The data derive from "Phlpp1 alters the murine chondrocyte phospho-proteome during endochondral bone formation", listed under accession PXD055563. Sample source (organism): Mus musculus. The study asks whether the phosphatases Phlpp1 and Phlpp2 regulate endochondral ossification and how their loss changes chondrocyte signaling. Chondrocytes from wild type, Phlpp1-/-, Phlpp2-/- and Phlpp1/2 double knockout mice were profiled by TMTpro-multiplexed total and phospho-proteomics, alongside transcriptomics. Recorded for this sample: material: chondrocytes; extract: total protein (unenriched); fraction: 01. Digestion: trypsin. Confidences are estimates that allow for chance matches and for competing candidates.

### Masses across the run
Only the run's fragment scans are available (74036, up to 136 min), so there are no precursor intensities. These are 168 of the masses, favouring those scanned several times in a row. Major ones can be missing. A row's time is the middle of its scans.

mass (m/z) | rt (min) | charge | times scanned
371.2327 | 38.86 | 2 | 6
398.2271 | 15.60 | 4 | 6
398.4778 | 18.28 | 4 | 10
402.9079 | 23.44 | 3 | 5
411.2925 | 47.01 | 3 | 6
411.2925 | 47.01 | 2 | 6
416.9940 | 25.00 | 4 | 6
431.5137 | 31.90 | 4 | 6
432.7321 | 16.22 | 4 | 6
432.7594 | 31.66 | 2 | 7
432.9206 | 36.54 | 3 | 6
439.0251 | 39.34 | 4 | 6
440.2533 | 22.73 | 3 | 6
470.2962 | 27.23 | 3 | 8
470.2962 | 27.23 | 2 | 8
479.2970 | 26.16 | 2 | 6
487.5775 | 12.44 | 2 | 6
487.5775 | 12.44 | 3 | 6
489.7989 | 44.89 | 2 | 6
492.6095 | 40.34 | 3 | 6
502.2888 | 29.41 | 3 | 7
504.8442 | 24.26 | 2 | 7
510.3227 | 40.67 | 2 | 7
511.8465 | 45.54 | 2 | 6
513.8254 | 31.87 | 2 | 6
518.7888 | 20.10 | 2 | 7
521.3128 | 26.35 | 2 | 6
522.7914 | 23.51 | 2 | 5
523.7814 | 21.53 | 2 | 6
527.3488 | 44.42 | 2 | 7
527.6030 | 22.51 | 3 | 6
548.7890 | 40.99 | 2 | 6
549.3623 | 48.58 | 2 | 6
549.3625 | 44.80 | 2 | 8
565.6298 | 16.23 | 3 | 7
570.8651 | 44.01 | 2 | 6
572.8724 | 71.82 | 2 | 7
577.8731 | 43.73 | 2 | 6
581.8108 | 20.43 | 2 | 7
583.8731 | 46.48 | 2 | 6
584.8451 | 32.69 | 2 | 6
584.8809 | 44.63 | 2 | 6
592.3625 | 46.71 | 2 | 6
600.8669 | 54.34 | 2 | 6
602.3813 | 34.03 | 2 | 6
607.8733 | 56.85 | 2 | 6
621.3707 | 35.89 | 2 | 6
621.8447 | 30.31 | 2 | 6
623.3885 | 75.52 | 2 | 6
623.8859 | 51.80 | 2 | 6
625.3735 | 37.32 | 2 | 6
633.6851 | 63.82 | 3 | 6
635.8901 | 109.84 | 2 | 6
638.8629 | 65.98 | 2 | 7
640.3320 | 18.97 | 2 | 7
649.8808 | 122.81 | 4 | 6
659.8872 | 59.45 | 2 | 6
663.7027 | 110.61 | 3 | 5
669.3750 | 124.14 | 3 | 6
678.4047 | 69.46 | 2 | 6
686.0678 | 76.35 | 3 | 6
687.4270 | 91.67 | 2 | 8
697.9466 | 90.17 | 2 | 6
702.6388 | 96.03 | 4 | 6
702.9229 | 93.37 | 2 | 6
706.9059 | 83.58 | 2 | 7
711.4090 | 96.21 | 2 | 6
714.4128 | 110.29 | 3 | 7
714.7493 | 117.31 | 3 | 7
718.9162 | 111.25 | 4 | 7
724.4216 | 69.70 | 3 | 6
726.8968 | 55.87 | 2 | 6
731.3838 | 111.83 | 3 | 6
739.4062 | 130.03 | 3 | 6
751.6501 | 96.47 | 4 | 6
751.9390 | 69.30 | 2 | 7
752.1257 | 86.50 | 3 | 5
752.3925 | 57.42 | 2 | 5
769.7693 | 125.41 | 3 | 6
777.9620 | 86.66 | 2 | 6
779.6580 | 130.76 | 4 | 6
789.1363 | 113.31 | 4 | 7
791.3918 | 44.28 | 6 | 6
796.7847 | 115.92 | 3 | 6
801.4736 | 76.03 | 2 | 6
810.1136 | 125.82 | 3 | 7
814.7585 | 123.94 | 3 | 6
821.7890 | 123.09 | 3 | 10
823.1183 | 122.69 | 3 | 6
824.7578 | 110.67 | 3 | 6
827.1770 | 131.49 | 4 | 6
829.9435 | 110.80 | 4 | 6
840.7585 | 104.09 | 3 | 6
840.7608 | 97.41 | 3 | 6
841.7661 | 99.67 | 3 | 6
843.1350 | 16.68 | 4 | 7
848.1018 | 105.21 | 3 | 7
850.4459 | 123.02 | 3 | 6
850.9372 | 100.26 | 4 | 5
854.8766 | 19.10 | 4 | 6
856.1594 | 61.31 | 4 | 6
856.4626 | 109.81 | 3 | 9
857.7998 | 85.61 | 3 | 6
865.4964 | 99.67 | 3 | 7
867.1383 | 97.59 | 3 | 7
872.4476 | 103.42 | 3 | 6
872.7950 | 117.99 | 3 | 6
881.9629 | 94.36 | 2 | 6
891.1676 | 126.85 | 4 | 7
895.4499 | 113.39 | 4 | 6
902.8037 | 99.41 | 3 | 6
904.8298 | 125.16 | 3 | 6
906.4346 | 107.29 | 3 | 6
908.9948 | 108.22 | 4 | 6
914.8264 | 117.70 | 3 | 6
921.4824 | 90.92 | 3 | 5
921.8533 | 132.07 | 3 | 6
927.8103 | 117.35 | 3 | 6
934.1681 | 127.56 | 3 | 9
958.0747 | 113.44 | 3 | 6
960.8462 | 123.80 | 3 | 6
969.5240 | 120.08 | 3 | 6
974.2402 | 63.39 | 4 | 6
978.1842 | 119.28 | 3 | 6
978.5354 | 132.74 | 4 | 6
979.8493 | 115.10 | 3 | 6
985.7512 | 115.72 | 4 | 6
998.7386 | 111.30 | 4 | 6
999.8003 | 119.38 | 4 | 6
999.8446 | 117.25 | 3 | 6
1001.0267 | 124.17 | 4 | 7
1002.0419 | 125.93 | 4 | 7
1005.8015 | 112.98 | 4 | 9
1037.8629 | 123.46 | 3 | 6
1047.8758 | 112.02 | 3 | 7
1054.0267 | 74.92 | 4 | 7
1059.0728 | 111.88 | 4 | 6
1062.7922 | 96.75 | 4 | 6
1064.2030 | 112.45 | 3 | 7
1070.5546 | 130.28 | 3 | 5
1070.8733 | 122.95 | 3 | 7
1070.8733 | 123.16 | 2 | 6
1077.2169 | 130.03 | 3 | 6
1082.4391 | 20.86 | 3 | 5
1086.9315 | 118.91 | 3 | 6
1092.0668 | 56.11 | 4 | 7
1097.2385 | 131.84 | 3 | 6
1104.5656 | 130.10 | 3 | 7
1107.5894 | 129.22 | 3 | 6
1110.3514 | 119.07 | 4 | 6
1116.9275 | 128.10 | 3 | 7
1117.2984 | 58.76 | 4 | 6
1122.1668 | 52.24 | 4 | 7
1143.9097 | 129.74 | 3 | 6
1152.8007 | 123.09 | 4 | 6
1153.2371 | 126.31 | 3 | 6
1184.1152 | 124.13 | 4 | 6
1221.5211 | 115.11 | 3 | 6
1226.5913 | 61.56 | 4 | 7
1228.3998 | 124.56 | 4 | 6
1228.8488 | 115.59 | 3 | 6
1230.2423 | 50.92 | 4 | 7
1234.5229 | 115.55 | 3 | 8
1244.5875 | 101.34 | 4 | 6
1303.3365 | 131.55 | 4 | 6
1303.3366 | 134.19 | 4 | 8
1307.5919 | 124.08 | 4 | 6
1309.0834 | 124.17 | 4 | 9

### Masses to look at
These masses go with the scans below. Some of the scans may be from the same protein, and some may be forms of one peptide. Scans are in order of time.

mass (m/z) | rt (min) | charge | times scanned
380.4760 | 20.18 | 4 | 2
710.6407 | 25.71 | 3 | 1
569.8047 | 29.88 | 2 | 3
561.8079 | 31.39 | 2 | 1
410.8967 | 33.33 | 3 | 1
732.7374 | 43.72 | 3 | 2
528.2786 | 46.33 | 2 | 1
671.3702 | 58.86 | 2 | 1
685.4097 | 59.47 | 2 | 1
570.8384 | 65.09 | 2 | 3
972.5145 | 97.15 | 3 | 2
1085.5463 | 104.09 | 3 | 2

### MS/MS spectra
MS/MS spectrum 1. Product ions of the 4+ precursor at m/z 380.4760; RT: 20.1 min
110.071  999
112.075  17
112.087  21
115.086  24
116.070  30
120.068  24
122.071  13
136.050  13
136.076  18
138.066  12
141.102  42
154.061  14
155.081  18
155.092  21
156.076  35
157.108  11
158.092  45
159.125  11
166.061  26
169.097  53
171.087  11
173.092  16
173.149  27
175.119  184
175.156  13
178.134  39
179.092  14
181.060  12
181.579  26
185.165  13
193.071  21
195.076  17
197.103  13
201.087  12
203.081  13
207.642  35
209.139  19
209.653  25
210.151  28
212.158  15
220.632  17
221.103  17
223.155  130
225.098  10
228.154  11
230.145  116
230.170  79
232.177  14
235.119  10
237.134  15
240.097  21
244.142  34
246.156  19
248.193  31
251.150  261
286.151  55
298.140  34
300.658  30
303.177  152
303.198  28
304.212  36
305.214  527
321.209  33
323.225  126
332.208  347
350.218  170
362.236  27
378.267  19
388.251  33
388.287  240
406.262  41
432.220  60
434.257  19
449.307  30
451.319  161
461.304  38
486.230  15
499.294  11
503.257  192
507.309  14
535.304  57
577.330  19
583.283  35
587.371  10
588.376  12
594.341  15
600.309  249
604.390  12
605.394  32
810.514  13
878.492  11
Fragment ions:
175.119 → y1+ +R
303.177 → y2+ +Q
432.220 → y3+ +E
503.257 → y4+ +A
600.309 → y5+ +P
300.658 → y5++
251.150 → b2+ +HL
350.218 → b3+ +V
244.142 → b4++ +H
157.108 → y1-H2O+
158.092 → y1-NH3+
286.151 → y2-NH3+
486.230 → y4-NH3+
583.283 → y5-NH3+
332.208 → b3-H2O+
223.155 → a2+
141.102 → int(PA-CO)
169.097 → int(PA)
173.092 → int(AE-CO)
201.087 → int(AE)
209.139 → int(VH-CO)
237.134 → int(VH)
298.140 → int(PAE)
110.071 → immonium H
112.087 → immonium R-NH3
305.214 → cleaved tag
Peptide call: HLVHK(+304.21)PAEQR (0.99)
Protein: Ribonucleoside-diphosphate reductase subunit M2 (Rrm2, P11157)

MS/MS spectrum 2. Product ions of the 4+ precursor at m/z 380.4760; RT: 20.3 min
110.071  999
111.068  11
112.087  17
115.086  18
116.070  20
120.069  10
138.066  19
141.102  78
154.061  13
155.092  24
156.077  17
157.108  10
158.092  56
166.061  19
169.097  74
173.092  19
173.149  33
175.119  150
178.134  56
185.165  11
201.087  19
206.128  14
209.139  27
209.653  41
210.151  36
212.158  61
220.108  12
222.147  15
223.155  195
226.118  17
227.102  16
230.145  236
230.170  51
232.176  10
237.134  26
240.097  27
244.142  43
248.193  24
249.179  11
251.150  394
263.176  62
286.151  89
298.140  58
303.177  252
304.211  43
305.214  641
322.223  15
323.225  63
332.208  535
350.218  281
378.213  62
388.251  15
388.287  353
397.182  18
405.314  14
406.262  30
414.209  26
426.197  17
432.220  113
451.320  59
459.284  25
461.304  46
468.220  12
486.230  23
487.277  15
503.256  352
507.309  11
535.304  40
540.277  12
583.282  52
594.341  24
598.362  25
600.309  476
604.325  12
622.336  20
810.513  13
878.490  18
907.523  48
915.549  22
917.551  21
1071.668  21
Same precursor as scan 1 and at about the same time. Shared peaks include scan 1's b2+, b3+, b4++, y1+, y2+, y3+, y4+ and y5+.
Fragment ions:
175.119 → y1+ +R
303.177 → y2+ +Q
432.220 → y3+ +E
503.256 → y4+ +A
600.309 → y5+ +P
251.150 → b2+ +HL
350.218 → b3+ +V
487.277 → b4+ +H
244.142 → b4++
157.108 → y1-H2O+
158.092 → y1-NH3+
286.151 → y2-NH3+
414.209 → y3-H2O+
486.230 → y4-NH3+
583.282 → y5-NH3+
332.208 → b3-H2O+
223.155 → a2+
322.223 → a3+
459.284 → a4+
141.102 → int(PA-CO)
169.097 → int(PA)
173.092 → int(AE-CO)
201.087 → int(AE)
209.139 → int(VH-CO)
237.134 → int(VH)
298.140 → int(PAE)
426.197 → int(PAEQ)
110.071 → immonium H
112.087 → immonium R-NH3
305.214 → cleaved tag
Peptide call: HLVHK(+304.21)PAEQR (0.99)
Protein: Ribonucleoside-diphosphate reductase subunit M2 (Rrm2, P11157)

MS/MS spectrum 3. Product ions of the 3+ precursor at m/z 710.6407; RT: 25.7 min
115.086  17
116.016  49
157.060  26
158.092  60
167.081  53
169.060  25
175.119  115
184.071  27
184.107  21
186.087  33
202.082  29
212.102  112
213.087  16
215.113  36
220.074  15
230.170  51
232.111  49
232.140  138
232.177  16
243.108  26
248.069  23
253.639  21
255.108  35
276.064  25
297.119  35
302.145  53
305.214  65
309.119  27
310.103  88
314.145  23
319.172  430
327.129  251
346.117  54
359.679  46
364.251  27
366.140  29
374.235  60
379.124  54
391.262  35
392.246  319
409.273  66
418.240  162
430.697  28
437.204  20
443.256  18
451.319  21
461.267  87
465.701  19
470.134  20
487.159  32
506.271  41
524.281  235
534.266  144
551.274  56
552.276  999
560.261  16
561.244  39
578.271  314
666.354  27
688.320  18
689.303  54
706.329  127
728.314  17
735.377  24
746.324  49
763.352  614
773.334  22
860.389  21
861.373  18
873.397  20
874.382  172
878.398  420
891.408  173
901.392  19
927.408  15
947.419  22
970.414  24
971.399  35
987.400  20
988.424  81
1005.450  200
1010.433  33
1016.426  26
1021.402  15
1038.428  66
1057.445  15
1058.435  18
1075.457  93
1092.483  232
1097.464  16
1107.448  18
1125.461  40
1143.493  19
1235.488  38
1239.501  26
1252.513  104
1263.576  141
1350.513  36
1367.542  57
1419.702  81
Fragment ions:
175.119 → y1+ +R
232.140 → y2+ +G
319.172 → y3+ +S
418.240 → y4+ +V
578.271 → y5+ +C(+57.02)
706.329 → y6+ +Q
763.352 → y7+ +G
891.408 → y8+ +Q
1005.450 → y9+ +N
1092.483 → y10+ +S
1252.513 → y11+ +C(+57.02)
392.246 → b1+ +(+304.21)-S
552.276 → b2+ +C(+57.02)
878.398 → b5+ +PND
1038.428 → b6+ +C(+57.02)
1125.461 → b7+ +S
1239.501 → b8+ +N
158.092 → y1-NH3+
215.113 → y2-NH3+
302.145 → y3-NH3+
560.261 → y5-H2O+
561.244 → y5-NH3+
688.320 → y6-H2O+
689.303 → y6-NH3+
746.324 → y7-NH3+
873.397 → y8-H2O+
874.382 → y8-NH3+
437.204 → y8-H2O++
988.424 → y9-NH3+
1075.457 → y10-NH3+
1235.488 → y11-NH3+
534.266 → b2-H2O+
860.389 → b5-H2O+
861.373 → b5-NH3+
1021.402 → b6-NH3+
1107.448 → b7-H2O+
364.251 → a1+
524.281 → a2+
1010.433 → a6+
1097.464 → a7+
184.071 → int(SN-H2O)
184.107 → int(PN-CO)
186.087 → int(QG)
202.082 → int(SN)
212.102 → int(PN)
220.074 → int(C(+57.02)S-CO)
243.108 → int(NQ)
248.069 → int(C(+57.02)S)
276.064 → int(DC(+57.02))
314.145 → int(QGQ)
327.129 → int(PND)
346.117 → int(GQC(+57.02))
487.159 → int(C(+57.02)PND)
305.214 → cleaved tag
Peptide call: (+304.21)-SC(+57.02)PNDC(+57.02)SNQGQC(+57.02)VSGR (0.99)
Protein: Tenascin (Tnc, Q80YX1)

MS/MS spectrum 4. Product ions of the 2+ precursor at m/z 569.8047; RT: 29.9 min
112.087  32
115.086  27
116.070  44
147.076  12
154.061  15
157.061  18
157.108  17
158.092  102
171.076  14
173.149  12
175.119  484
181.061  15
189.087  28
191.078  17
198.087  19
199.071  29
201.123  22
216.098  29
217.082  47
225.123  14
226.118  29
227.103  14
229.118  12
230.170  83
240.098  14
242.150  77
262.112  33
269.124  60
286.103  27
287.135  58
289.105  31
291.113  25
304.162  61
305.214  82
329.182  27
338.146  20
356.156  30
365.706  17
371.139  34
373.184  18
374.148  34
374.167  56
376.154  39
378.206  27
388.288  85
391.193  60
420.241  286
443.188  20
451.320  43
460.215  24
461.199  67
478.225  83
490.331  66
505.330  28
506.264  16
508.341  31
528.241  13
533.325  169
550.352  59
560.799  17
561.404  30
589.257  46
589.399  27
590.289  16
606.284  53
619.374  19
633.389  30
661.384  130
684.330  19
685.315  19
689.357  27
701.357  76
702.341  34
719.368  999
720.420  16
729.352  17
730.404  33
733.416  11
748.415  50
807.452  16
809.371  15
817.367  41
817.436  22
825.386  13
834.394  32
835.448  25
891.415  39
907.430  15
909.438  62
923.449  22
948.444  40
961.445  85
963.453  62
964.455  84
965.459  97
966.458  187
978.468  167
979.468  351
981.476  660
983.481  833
Fragment ions:
175.119 → y1+ +R
304.162 → y2+ +E
391.193 → y3+ +S
478.225 → y4+ +S
606.284 → y5+ +Q
719.368 → y6+ +L
420.241 → b1+ +(+304.21)-D
533.325 → b2+ +L
661.384 → b3+ +Q
748.415 → b4+ +S
835.448 → b5+ +S
157.108 → y1-H2O+
158.092 → y1-NH3+
287.135 → y2-NH3+
373.184 → y3-H2O+
374.167 → y3-NH3+
460.215 → y4-H2O+
461.199 → y4-NH3+
589.257 → y5-NH3+
701.357 → y6-H2O+
702.341 → y6-NH3+
730.404 → b4-H2O+
817.436 → b5-H2O+
505.330 → a2+
633.389 → a3+
720.420 → a4+
807.452 → a5+
560.799 → prec-H2O++
189.087 → int(SE-CO)
198.087 → int(QS-H2O)
199.071 → int(SE-H2O)
216.098 → int(QS)
217.082 → int(SE)
242.150 → int(LQ)
329.182 → int(LQS)
112.087 → immonium R-NH3
305.214 → cleaved tag
Peptide call: (+304.21)-DLQSSER (0.99)
Protein: Serine/arginine repetitive matrix protein 2 (Srrm2, Q8BTI8)

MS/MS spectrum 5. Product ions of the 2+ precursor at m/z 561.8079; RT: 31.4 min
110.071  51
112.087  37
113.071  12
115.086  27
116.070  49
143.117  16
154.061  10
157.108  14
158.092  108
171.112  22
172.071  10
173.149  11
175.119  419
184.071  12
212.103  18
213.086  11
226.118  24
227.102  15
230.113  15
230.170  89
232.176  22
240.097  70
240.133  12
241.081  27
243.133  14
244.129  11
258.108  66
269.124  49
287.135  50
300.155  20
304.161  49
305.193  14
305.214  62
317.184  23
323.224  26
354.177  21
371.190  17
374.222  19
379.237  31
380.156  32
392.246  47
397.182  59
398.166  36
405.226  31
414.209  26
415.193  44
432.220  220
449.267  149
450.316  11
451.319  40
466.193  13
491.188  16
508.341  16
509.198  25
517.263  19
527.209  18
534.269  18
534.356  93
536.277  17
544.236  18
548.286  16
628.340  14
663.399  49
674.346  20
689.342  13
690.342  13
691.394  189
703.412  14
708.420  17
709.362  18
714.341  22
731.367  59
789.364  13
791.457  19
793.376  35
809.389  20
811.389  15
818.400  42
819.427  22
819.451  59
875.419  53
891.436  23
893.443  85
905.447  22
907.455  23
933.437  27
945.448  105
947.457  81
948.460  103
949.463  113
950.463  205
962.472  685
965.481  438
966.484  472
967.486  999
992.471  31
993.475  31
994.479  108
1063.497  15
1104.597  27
Fragment ions:
175.119 → y1+ +R
304.161 → y2+ +E
432.220 → y3+ +Q
674.346 → y5+ +LE
731.367 → y6+ +G
392.246 → b1+ +(+304.21)-S
449.267 → b2+ +G
691.394 → b4+ +LE
819.451 → b5+ +Q
157.108 → y1-H2O+
158.092 → y1-NH3+
287.135 → y2-NH3+
414.209 → y3-H2O+
415.193 → y3-NH3+
544.236 → y4-NH3+
714.341 → y6-NH3+
534.356 → a3+
663.399 → a4+
791.457 → a5+
300.155 → int(GLE)
371.190 → int(LEQ)
112.087 → immonium R-NH3
305.214 → cleaved tag
Peptide call: (+304.21)-SGLEQER (0.95)
Protein: Coiled-coil domain-containing protein 9 (Ccdc9, Q8VC31)

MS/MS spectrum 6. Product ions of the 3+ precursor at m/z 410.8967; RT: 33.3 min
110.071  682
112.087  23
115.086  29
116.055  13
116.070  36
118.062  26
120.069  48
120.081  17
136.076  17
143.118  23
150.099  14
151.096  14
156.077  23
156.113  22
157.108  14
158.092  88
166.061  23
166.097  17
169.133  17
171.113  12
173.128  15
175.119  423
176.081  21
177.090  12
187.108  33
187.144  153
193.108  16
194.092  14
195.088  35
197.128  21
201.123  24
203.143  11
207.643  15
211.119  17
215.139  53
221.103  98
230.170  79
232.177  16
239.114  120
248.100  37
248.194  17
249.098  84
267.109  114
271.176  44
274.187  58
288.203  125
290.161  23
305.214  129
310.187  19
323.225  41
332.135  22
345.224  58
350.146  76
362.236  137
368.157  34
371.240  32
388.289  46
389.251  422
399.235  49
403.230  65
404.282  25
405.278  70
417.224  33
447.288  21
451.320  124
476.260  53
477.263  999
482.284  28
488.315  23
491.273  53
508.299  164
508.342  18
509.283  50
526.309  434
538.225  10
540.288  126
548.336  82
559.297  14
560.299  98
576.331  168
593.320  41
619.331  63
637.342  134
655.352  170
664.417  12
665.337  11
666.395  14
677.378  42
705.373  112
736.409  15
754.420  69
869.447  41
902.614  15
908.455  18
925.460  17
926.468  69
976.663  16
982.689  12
Fragment ions:
175.119 → y1+ +R
288.203 → y2+ +I
389.251 → y3+ +T
526.309 → y4+ +H
655.352 → y5+ +E
754.420 → y6+ +V
869.447 → y7+ +D
362.236 → b1+ +(+304.21)-G
477.263 → b2+ +D
576.331 → b3+ +V
705.373 → b4+ +E
157.108 → y1-H2O+
158.092 → y1-NH3+
271.176 → y2-NH3+
371.240 → y3-H2O+
508.299 → y4-H2O+
509.283 → y4-NH3+
637.342 → y5-H2O+
736.409 → y6-H2O+
548.336 → a3+
677.378 → a4+
187.144 → int(TI-CO)
197.128 → int(TI-H2O)
211.119 → int(HT-CO)
215.139 → int(TI)
221.103 → int(HT-H2O)
239.114 → int(HT)
249.098 → int(EH-H2O)
267.109 → int(EH)
350.146 → int(EHT-H2O)
368.157 → int(EHT)
110.071 → immonium H
112.087 → immonium R-NH3
305.214 → cleaved tag
Peptide call: (+304.21)-GDVEHTIR (0.99)
Protein: GMP reductase 2 (Gmpr2, Q99L27)

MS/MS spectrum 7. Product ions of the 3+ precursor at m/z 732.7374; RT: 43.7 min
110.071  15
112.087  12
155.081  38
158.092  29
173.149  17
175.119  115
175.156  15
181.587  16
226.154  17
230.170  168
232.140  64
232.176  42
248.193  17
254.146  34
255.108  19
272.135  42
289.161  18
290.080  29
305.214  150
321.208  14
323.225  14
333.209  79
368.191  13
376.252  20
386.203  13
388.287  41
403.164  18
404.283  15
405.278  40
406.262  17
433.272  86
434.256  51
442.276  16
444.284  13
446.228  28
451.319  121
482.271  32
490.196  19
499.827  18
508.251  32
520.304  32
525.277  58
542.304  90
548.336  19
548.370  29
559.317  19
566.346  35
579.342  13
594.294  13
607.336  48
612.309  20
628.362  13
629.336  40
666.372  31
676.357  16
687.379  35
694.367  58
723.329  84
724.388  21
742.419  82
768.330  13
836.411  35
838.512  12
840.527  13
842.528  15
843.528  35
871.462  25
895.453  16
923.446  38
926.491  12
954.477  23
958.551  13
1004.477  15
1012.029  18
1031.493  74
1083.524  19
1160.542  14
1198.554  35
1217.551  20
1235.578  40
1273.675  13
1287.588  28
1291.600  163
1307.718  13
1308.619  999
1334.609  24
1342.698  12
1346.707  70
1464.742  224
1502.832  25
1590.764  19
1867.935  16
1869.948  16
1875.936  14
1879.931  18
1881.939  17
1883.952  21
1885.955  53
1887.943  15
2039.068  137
Fragment ions:
451.319 → y1+ +K(+304.21)
566.346 → y2+ +D
499.827 → y3++ +K(+304.21)
1502.832 → y7+
433.272 → b1+ +(+304.21)-Q
520.304 → b2+ +S
607.336 → b3+ +S
694.367 → b4+ +S
954.477 → b6+ +PY
1083.524 → b7+ +E
1198.554 → b8+ +D
548.336 → y2-H2O+
676.357 → b4-H2O+
405.278 → a1+
579.342 → a3+
666.372 → a4+
926.491 → a6+
305.214 → cleaved tag
Peptide call: (+304.21)-QSSSPYEDK(+304.21)DK(+304.21) (0.90)
Protein: Serine/arginine repetitive matrix protein 2 (Srrm2, Q8BTI8)

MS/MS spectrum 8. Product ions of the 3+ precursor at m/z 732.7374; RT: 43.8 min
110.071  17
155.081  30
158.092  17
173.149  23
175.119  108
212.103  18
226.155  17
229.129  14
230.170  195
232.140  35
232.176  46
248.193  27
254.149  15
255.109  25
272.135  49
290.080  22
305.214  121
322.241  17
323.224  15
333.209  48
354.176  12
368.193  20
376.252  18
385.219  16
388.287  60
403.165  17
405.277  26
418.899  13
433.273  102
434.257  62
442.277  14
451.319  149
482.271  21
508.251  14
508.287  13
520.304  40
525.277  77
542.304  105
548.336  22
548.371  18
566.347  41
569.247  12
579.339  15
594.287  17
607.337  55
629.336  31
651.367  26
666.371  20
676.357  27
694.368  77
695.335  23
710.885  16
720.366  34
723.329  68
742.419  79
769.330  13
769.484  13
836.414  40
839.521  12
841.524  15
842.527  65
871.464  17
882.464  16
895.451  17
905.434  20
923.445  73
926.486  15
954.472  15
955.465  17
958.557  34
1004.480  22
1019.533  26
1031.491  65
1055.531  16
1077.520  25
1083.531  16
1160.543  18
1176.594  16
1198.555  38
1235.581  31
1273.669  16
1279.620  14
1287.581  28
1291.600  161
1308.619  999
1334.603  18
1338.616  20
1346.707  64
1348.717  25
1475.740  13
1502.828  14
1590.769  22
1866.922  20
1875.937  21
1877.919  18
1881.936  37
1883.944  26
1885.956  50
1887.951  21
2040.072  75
The same precursor as scan 7 and at about the same time. Recurring here: that scan's b2+, b3+, b4+, b7+, b8+, y1+, y2+ and y7+.
Fragment ions:
451.319 → y1+ +K(+304.21)
566.347 → y2+ +D
1502.828 → y7+
882.464 → y10++ +SSS
433.273 → b1+ +(+304.21)-Q
520.304 → b2+ +S
607.337 → b3+ +S
694.368 → b4+ +S
1083.531 → b7+ +PYE
1198.555 → b8+ +D
548.336 → y2-H2O+
676.357 → b4-H2O+
405.277 → a1+
579.339 → a3+
666.371 → a4+
1055.531 → a7+
305.214 → cleaved tag
Peptide call: (+304.21)-QSSSPYEDK(+304.21)DK(+304.21) (0.90)
Protein: Serine/arginine repetitive matrix protein 2 (Srrm2, Q8BTI8)

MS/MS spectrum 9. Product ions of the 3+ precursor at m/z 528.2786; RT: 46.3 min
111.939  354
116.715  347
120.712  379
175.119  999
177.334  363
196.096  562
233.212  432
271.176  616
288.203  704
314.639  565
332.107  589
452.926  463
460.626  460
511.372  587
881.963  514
Fragment ions: -
Peptide call: no reliable match

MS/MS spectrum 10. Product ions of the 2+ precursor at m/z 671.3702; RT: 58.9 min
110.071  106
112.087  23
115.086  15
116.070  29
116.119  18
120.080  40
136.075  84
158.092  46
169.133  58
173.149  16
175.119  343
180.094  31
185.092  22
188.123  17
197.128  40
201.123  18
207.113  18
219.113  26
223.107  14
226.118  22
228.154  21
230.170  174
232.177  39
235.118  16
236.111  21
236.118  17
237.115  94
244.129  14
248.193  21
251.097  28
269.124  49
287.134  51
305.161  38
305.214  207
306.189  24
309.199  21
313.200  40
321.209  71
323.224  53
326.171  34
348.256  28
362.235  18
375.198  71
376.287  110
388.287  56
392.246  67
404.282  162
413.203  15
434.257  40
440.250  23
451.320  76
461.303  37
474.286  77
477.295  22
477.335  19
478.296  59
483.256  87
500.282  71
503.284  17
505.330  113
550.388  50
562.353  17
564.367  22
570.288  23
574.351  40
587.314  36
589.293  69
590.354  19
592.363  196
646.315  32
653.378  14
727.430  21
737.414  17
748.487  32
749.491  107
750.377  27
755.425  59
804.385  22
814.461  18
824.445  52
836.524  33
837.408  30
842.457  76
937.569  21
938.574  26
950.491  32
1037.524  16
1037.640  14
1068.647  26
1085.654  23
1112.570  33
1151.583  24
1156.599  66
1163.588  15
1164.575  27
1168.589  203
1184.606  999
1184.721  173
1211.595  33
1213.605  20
Fragment ions:
175.119 → y1+ +R
500.282 → y4+ +PVE
587.314 → y5+ +S
750.377 → y6+ +Y
837.408 → y7+ +S
950.491 → y8+ +L
392.246 → b1+ +(+304.21)-S
505.330 → b2+ +L
592.363 → b3+ +S
755.425 → b4+ +Y
842.457 → b5+ +S
158.092 → y1-NH3+
287.134 → y2-NH3+
483.256 → y4-NH3+
570.288 → y5-NH3+
574.351 → b3-H2O+
737.414 → b4-H2O+
824.445 → b5-H2O+
477.335 → a2+
564.367 → a3+
727.430 → a4+
814.461 → a5+
326.171 → int(PVE)
413.203 → int(SPVE)
112.087 → immonium R-NH3
136.075 → immonium Y
305.214 → cleaved tag
Peptide call: (+304.21)-SLSYSPVER (0.99)
Protein: Serine/arginine repetitive matrix protein 2 (Srrm2, Q8BTI8)

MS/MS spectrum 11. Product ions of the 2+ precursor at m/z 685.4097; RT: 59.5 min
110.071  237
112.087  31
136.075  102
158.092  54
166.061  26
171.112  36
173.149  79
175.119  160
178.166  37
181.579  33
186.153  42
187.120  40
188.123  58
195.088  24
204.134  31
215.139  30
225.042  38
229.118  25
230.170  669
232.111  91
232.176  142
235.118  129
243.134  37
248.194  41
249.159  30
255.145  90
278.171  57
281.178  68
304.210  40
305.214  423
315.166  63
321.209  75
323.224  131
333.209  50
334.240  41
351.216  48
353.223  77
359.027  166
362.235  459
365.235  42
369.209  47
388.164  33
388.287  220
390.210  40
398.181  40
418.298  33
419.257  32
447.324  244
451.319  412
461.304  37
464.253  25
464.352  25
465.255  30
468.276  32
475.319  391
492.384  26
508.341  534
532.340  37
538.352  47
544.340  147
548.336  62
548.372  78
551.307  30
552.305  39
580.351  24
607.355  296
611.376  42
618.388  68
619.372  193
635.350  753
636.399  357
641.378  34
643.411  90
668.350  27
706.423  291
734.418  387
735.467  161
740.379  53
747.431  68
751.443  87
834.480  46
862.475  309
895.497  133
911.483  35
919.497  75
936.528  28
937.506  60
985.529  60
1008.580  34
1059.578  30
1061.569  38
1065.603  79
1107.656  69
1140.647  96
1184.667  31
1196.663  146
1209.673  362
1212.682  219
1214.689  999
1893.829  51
Fragment ions:
451.319 → y1+ +K(+304.21)
508.341 → y2+ +G
636.399 → y3+ +Q
735.467 → y4+ +V
895.497 → y5+ +C(+57.02)
1008.580 → y6+ +L
362.235 → b1+ +(+304.21)-G
475.319 → b2+ +L
635.350 → b3+ +C(+57.02)
734.418 → b4+ +V
862.475 → b5+ +Q
919.497 → b6+ +G
618.388 → y3-H2O+
619.372 → y3-NH3+
334.240 → a1+
447.324 → a2+
607.355 → a3+
706.423 → a4+
834.480 → a5+
388.164 → int(C(+57.02)VQ)
305.214 → cleaved tag
Peptide call: (+304.21)-GLC(+57.02)VQGK(+304.21) (0.99)
Protein: Tenascin (Tnc, Q80YX1)

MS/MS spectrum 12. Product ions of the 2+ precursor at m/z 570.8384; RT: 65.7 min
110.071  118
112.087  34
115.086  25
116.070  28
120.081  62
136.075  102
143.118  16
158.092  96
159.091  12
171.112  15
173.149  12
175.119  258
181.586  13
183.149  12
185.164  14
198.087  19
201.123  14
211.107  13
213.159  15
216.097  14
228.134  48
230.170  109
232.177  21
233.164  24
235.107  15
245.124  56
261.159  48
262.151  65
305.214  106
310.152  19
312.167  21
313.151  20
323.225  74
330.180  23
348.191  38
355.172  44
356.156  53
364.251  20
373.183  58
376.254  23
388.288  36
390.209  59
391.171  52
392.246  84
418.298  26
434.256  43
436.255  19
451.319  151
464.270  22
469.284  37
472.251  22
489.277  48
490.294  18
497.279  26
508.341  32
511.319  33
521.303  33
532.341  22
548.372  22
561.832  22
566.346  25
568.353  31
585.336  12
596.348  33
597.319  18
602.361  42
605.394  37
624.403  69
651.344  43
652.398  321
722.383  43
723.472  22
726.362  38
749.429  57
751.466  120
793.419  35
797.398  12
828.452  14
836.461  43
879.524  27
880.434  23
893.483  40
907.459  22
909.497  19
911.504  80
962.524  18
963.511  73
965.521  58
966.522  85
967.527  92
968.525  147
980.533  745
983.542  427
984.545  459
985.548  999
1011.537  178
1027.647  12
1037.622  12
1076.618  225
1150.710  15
Fragment ions:
175.119 → y1+ +R
262.151 → y2+ +S
390.209 → y3+ +Q
489.277 → y4+ +V
602.361 → y5+ +L
749.429 → y6+ +F
392.246 → b1+ +(+304.21)-S
652.398 → b3+ +FL
751.466 → b4+ +V
879.524 → b5+ +Q
158.092 → y1-NH3+
245.124 → y2-NH3+
373.183 → y3-NH3+
472.251 → y4-NH3+
585.336 → y5-NH3+
521.303 → b2-H2O+
364.251 → a1+
511.319 → a2+
624.403 → a3+
723.472 → a4+
561.832 → prec-H2O++
112.087 → immonium R-NH3
120.081 → immonium F
305.214 → cleaved tag
Peptide call: (+304.21)-SFLVQSR (0.99)
Protein: Serine/arginine repetitive matrix protein 2 (Srrm2, Q8BTI8)

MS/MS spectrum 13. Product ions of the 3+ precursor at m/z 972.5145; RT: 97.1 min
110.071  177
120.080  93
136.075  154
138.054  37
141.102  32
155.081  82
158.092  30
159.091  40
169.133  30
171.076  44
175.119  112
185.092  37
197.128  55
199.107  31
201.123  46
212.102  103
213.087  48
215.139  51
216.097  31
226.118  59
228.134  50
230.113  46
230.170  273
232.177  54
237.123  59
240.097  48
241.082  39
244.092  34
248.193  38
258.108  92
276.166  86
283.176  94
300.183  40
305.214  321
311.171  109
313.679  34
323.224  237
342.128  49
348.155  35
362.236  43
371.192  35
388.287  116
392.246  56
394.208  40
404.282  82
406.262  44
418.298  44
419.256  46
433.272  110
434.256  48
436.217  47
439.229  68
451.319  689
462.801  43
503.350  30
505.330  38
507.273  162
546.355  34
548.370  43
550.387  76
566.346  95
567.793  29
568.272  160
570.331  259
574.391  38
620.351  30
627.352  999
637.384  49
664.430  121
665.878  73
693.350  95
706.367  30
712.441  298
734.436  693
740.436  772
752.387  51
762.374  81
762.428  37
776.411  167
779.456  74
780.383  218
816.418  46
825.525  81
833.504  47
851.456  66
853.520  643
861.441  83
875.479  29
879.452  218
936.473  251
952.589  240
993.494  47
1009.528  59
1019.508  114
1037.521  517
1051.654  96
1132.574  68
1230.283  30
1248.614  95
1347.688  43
Fragment ions:
451.319 → y1+ +K(+304.21)
566.346 → y2+ +D
637.384 → y3+ +A
734.436 → y4+ +P
833.504 → y5+ +V
392.246 → b1+ +(+304.21)-S
507.273 → b2+ +D
693.350 → b3+ +W
780.383 → b4+ +S
879.452 → b5+ +V
936.473 → b6+ +G
1037.521 → b7+ +T
1248.614 → b10+ +PGG
1347.688 → b11+ +V
620.351 → y3-NH3+
776.411 → y11-NH3++
762.374 → b4-H2O+
861.441 → b5-H2O+
1019.508 → b7-H2O+
752.387 → a4+
851.456 → a5+
1009.528 → a7+
212.102 → int(PGG)
311.171 → int(PGGV)
371.192 → int(QEI)
439.229 → int(PGGVQ)
568.272 → int(PGGVQE)
136.075 → immonium Y
159.091 → immonium W
305.214 → cleaved tag
Peptide call: (+304.21)-SDWSVGTPGGVQEITYTVPADK(+304.21) (0.99)
Protein: Far upstream element (FUSE) binding protein 3 (Fubp3, Q3TIX6)

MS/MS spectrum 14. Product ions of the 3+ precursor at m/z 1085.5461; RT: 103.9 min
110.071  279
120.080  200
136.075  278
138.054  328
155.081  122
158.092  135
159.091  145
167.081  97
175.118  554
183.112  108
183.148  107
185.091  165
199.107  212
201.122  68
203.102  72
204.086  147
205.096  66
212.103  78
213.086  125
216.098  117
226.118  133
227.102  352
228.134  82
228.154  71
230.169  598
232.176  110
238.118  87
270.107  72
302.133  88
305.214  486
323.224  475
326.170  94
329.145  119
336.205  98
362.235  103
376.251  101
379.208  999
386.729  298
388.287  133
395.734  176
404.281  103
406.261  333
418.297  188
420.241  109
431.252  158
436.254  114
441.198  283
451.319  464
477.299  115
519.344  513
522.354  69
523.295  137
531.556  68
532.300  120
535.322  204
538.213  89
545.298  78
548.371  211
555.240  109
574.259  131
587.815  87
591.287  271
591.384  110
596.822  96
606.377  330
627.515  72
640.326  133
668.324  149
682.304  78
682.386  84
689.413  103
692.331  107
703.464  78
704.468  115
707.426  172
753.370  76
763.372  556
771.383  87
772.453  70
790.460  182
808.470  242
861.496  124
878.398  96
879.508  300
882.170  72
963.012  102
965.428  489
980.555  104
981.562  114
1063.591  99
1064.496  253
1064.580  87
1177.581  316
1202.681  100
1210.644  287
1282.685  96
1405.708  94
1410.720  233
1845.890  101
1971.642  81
Fragment ions:
175.118 → y1+ +R
379.208 → y3+ +GF
591.287 → y5+ +PD
692.331 → y6+ +T
763.372 → y7+ +A
878.398 → y8+ +D
965.428 → y9+ +S
1064.496 → y10+ +V
1177.581 → y11+ +L
406.261 → b1+ +(+304.21)-T
519.344 → b2+ +I
606.377 → b3+ +S
707.426 → b4+ +T
808.470 → b5+ +T
879.508 → b6+ +A
980.555 → b7+ +T
1210.644 → b9+ +TE
1410.720 → b11+ +AE
158.092 → y1-NH3+
574.259 → y5-NH3+
689.413 → b4-H2O+
790.460 → b5-H2O+
861.496 → b6-H2O+
1063.591 → b8-H2O+
270.107 → int(PDG)
302.133 → int(TEA)
326.170 → int(PEV)
329.145 → int(VDN)
441.198 → int(PEVD)
555.240 → int(PEVDN)
668.324 → int(PEVDNL)
120.080 → immonium F
305.214 → cleaved tag
981.562 → b7+ M+1
Peptide call: (+304.21)-TISTTATTEAEPEVDNLLVSDATPDGFR (0.99)
Protein: a variant or close relative of Tenascin (Tnc, Q80YX1)

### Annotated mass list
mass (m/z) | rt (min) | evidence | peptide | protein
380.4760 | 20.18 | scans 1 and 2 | HLVHK(+304.21)PAEQR | Rrm2
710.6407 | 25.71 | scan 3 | (+304.21)-SC(+57.02)PNDC(+57.02)SNQGQC(+57.02)VSGR | Tnc
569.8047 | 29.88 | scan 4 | (+304.21)-DLQSSER | Srrm2
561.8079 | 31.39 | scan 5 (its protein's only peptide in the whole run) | (+304.21)-SGLEQER | Ccdc9 (rests on one peptide)
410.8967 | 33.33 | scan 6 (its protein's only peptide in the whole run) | (+304.21)-GDVEHTIR | Gmpr2 (rests on one peptide)
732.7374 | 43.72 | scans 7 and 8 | (+304.21)-QSSSPYEDK(+304.21)DK(+304.21) | Srrm2
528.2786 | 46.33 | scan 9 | unknown | -
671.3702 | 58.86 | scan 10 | (+304.21)-SLSYSPVER | Srrm2
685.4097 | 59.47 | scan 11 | (+304.21)-GLC(+57.02)VQGK(+304.21) | Tnc
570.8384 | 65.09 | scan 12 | (+304.21)-SFLVQSR | Srrm2
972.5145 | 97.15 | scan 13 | (+304.21)-SDWSVGTPGGVQEITYTVPADK(+304.21) | Fubp3
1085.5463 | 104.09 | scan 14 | (+304.21)-TISTTATTEAEPEVDNLLVSDATPDGFR | a variant or close relative of Tnc

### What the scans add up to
- Scans 3, 11 and 14: 3 peptides of Tenascin (Tnc, Q80YX1) or of its close relatives.
- Scans 4, 7, 8, 10 and 12: 4 peptides of Serine/arginine repetitive matrix protein 2 (Srrm2, Q8BTI8). These scans cover residues 330-340, 1117-1123, 2644-2652 and 2663-2669 of its 2703 residues.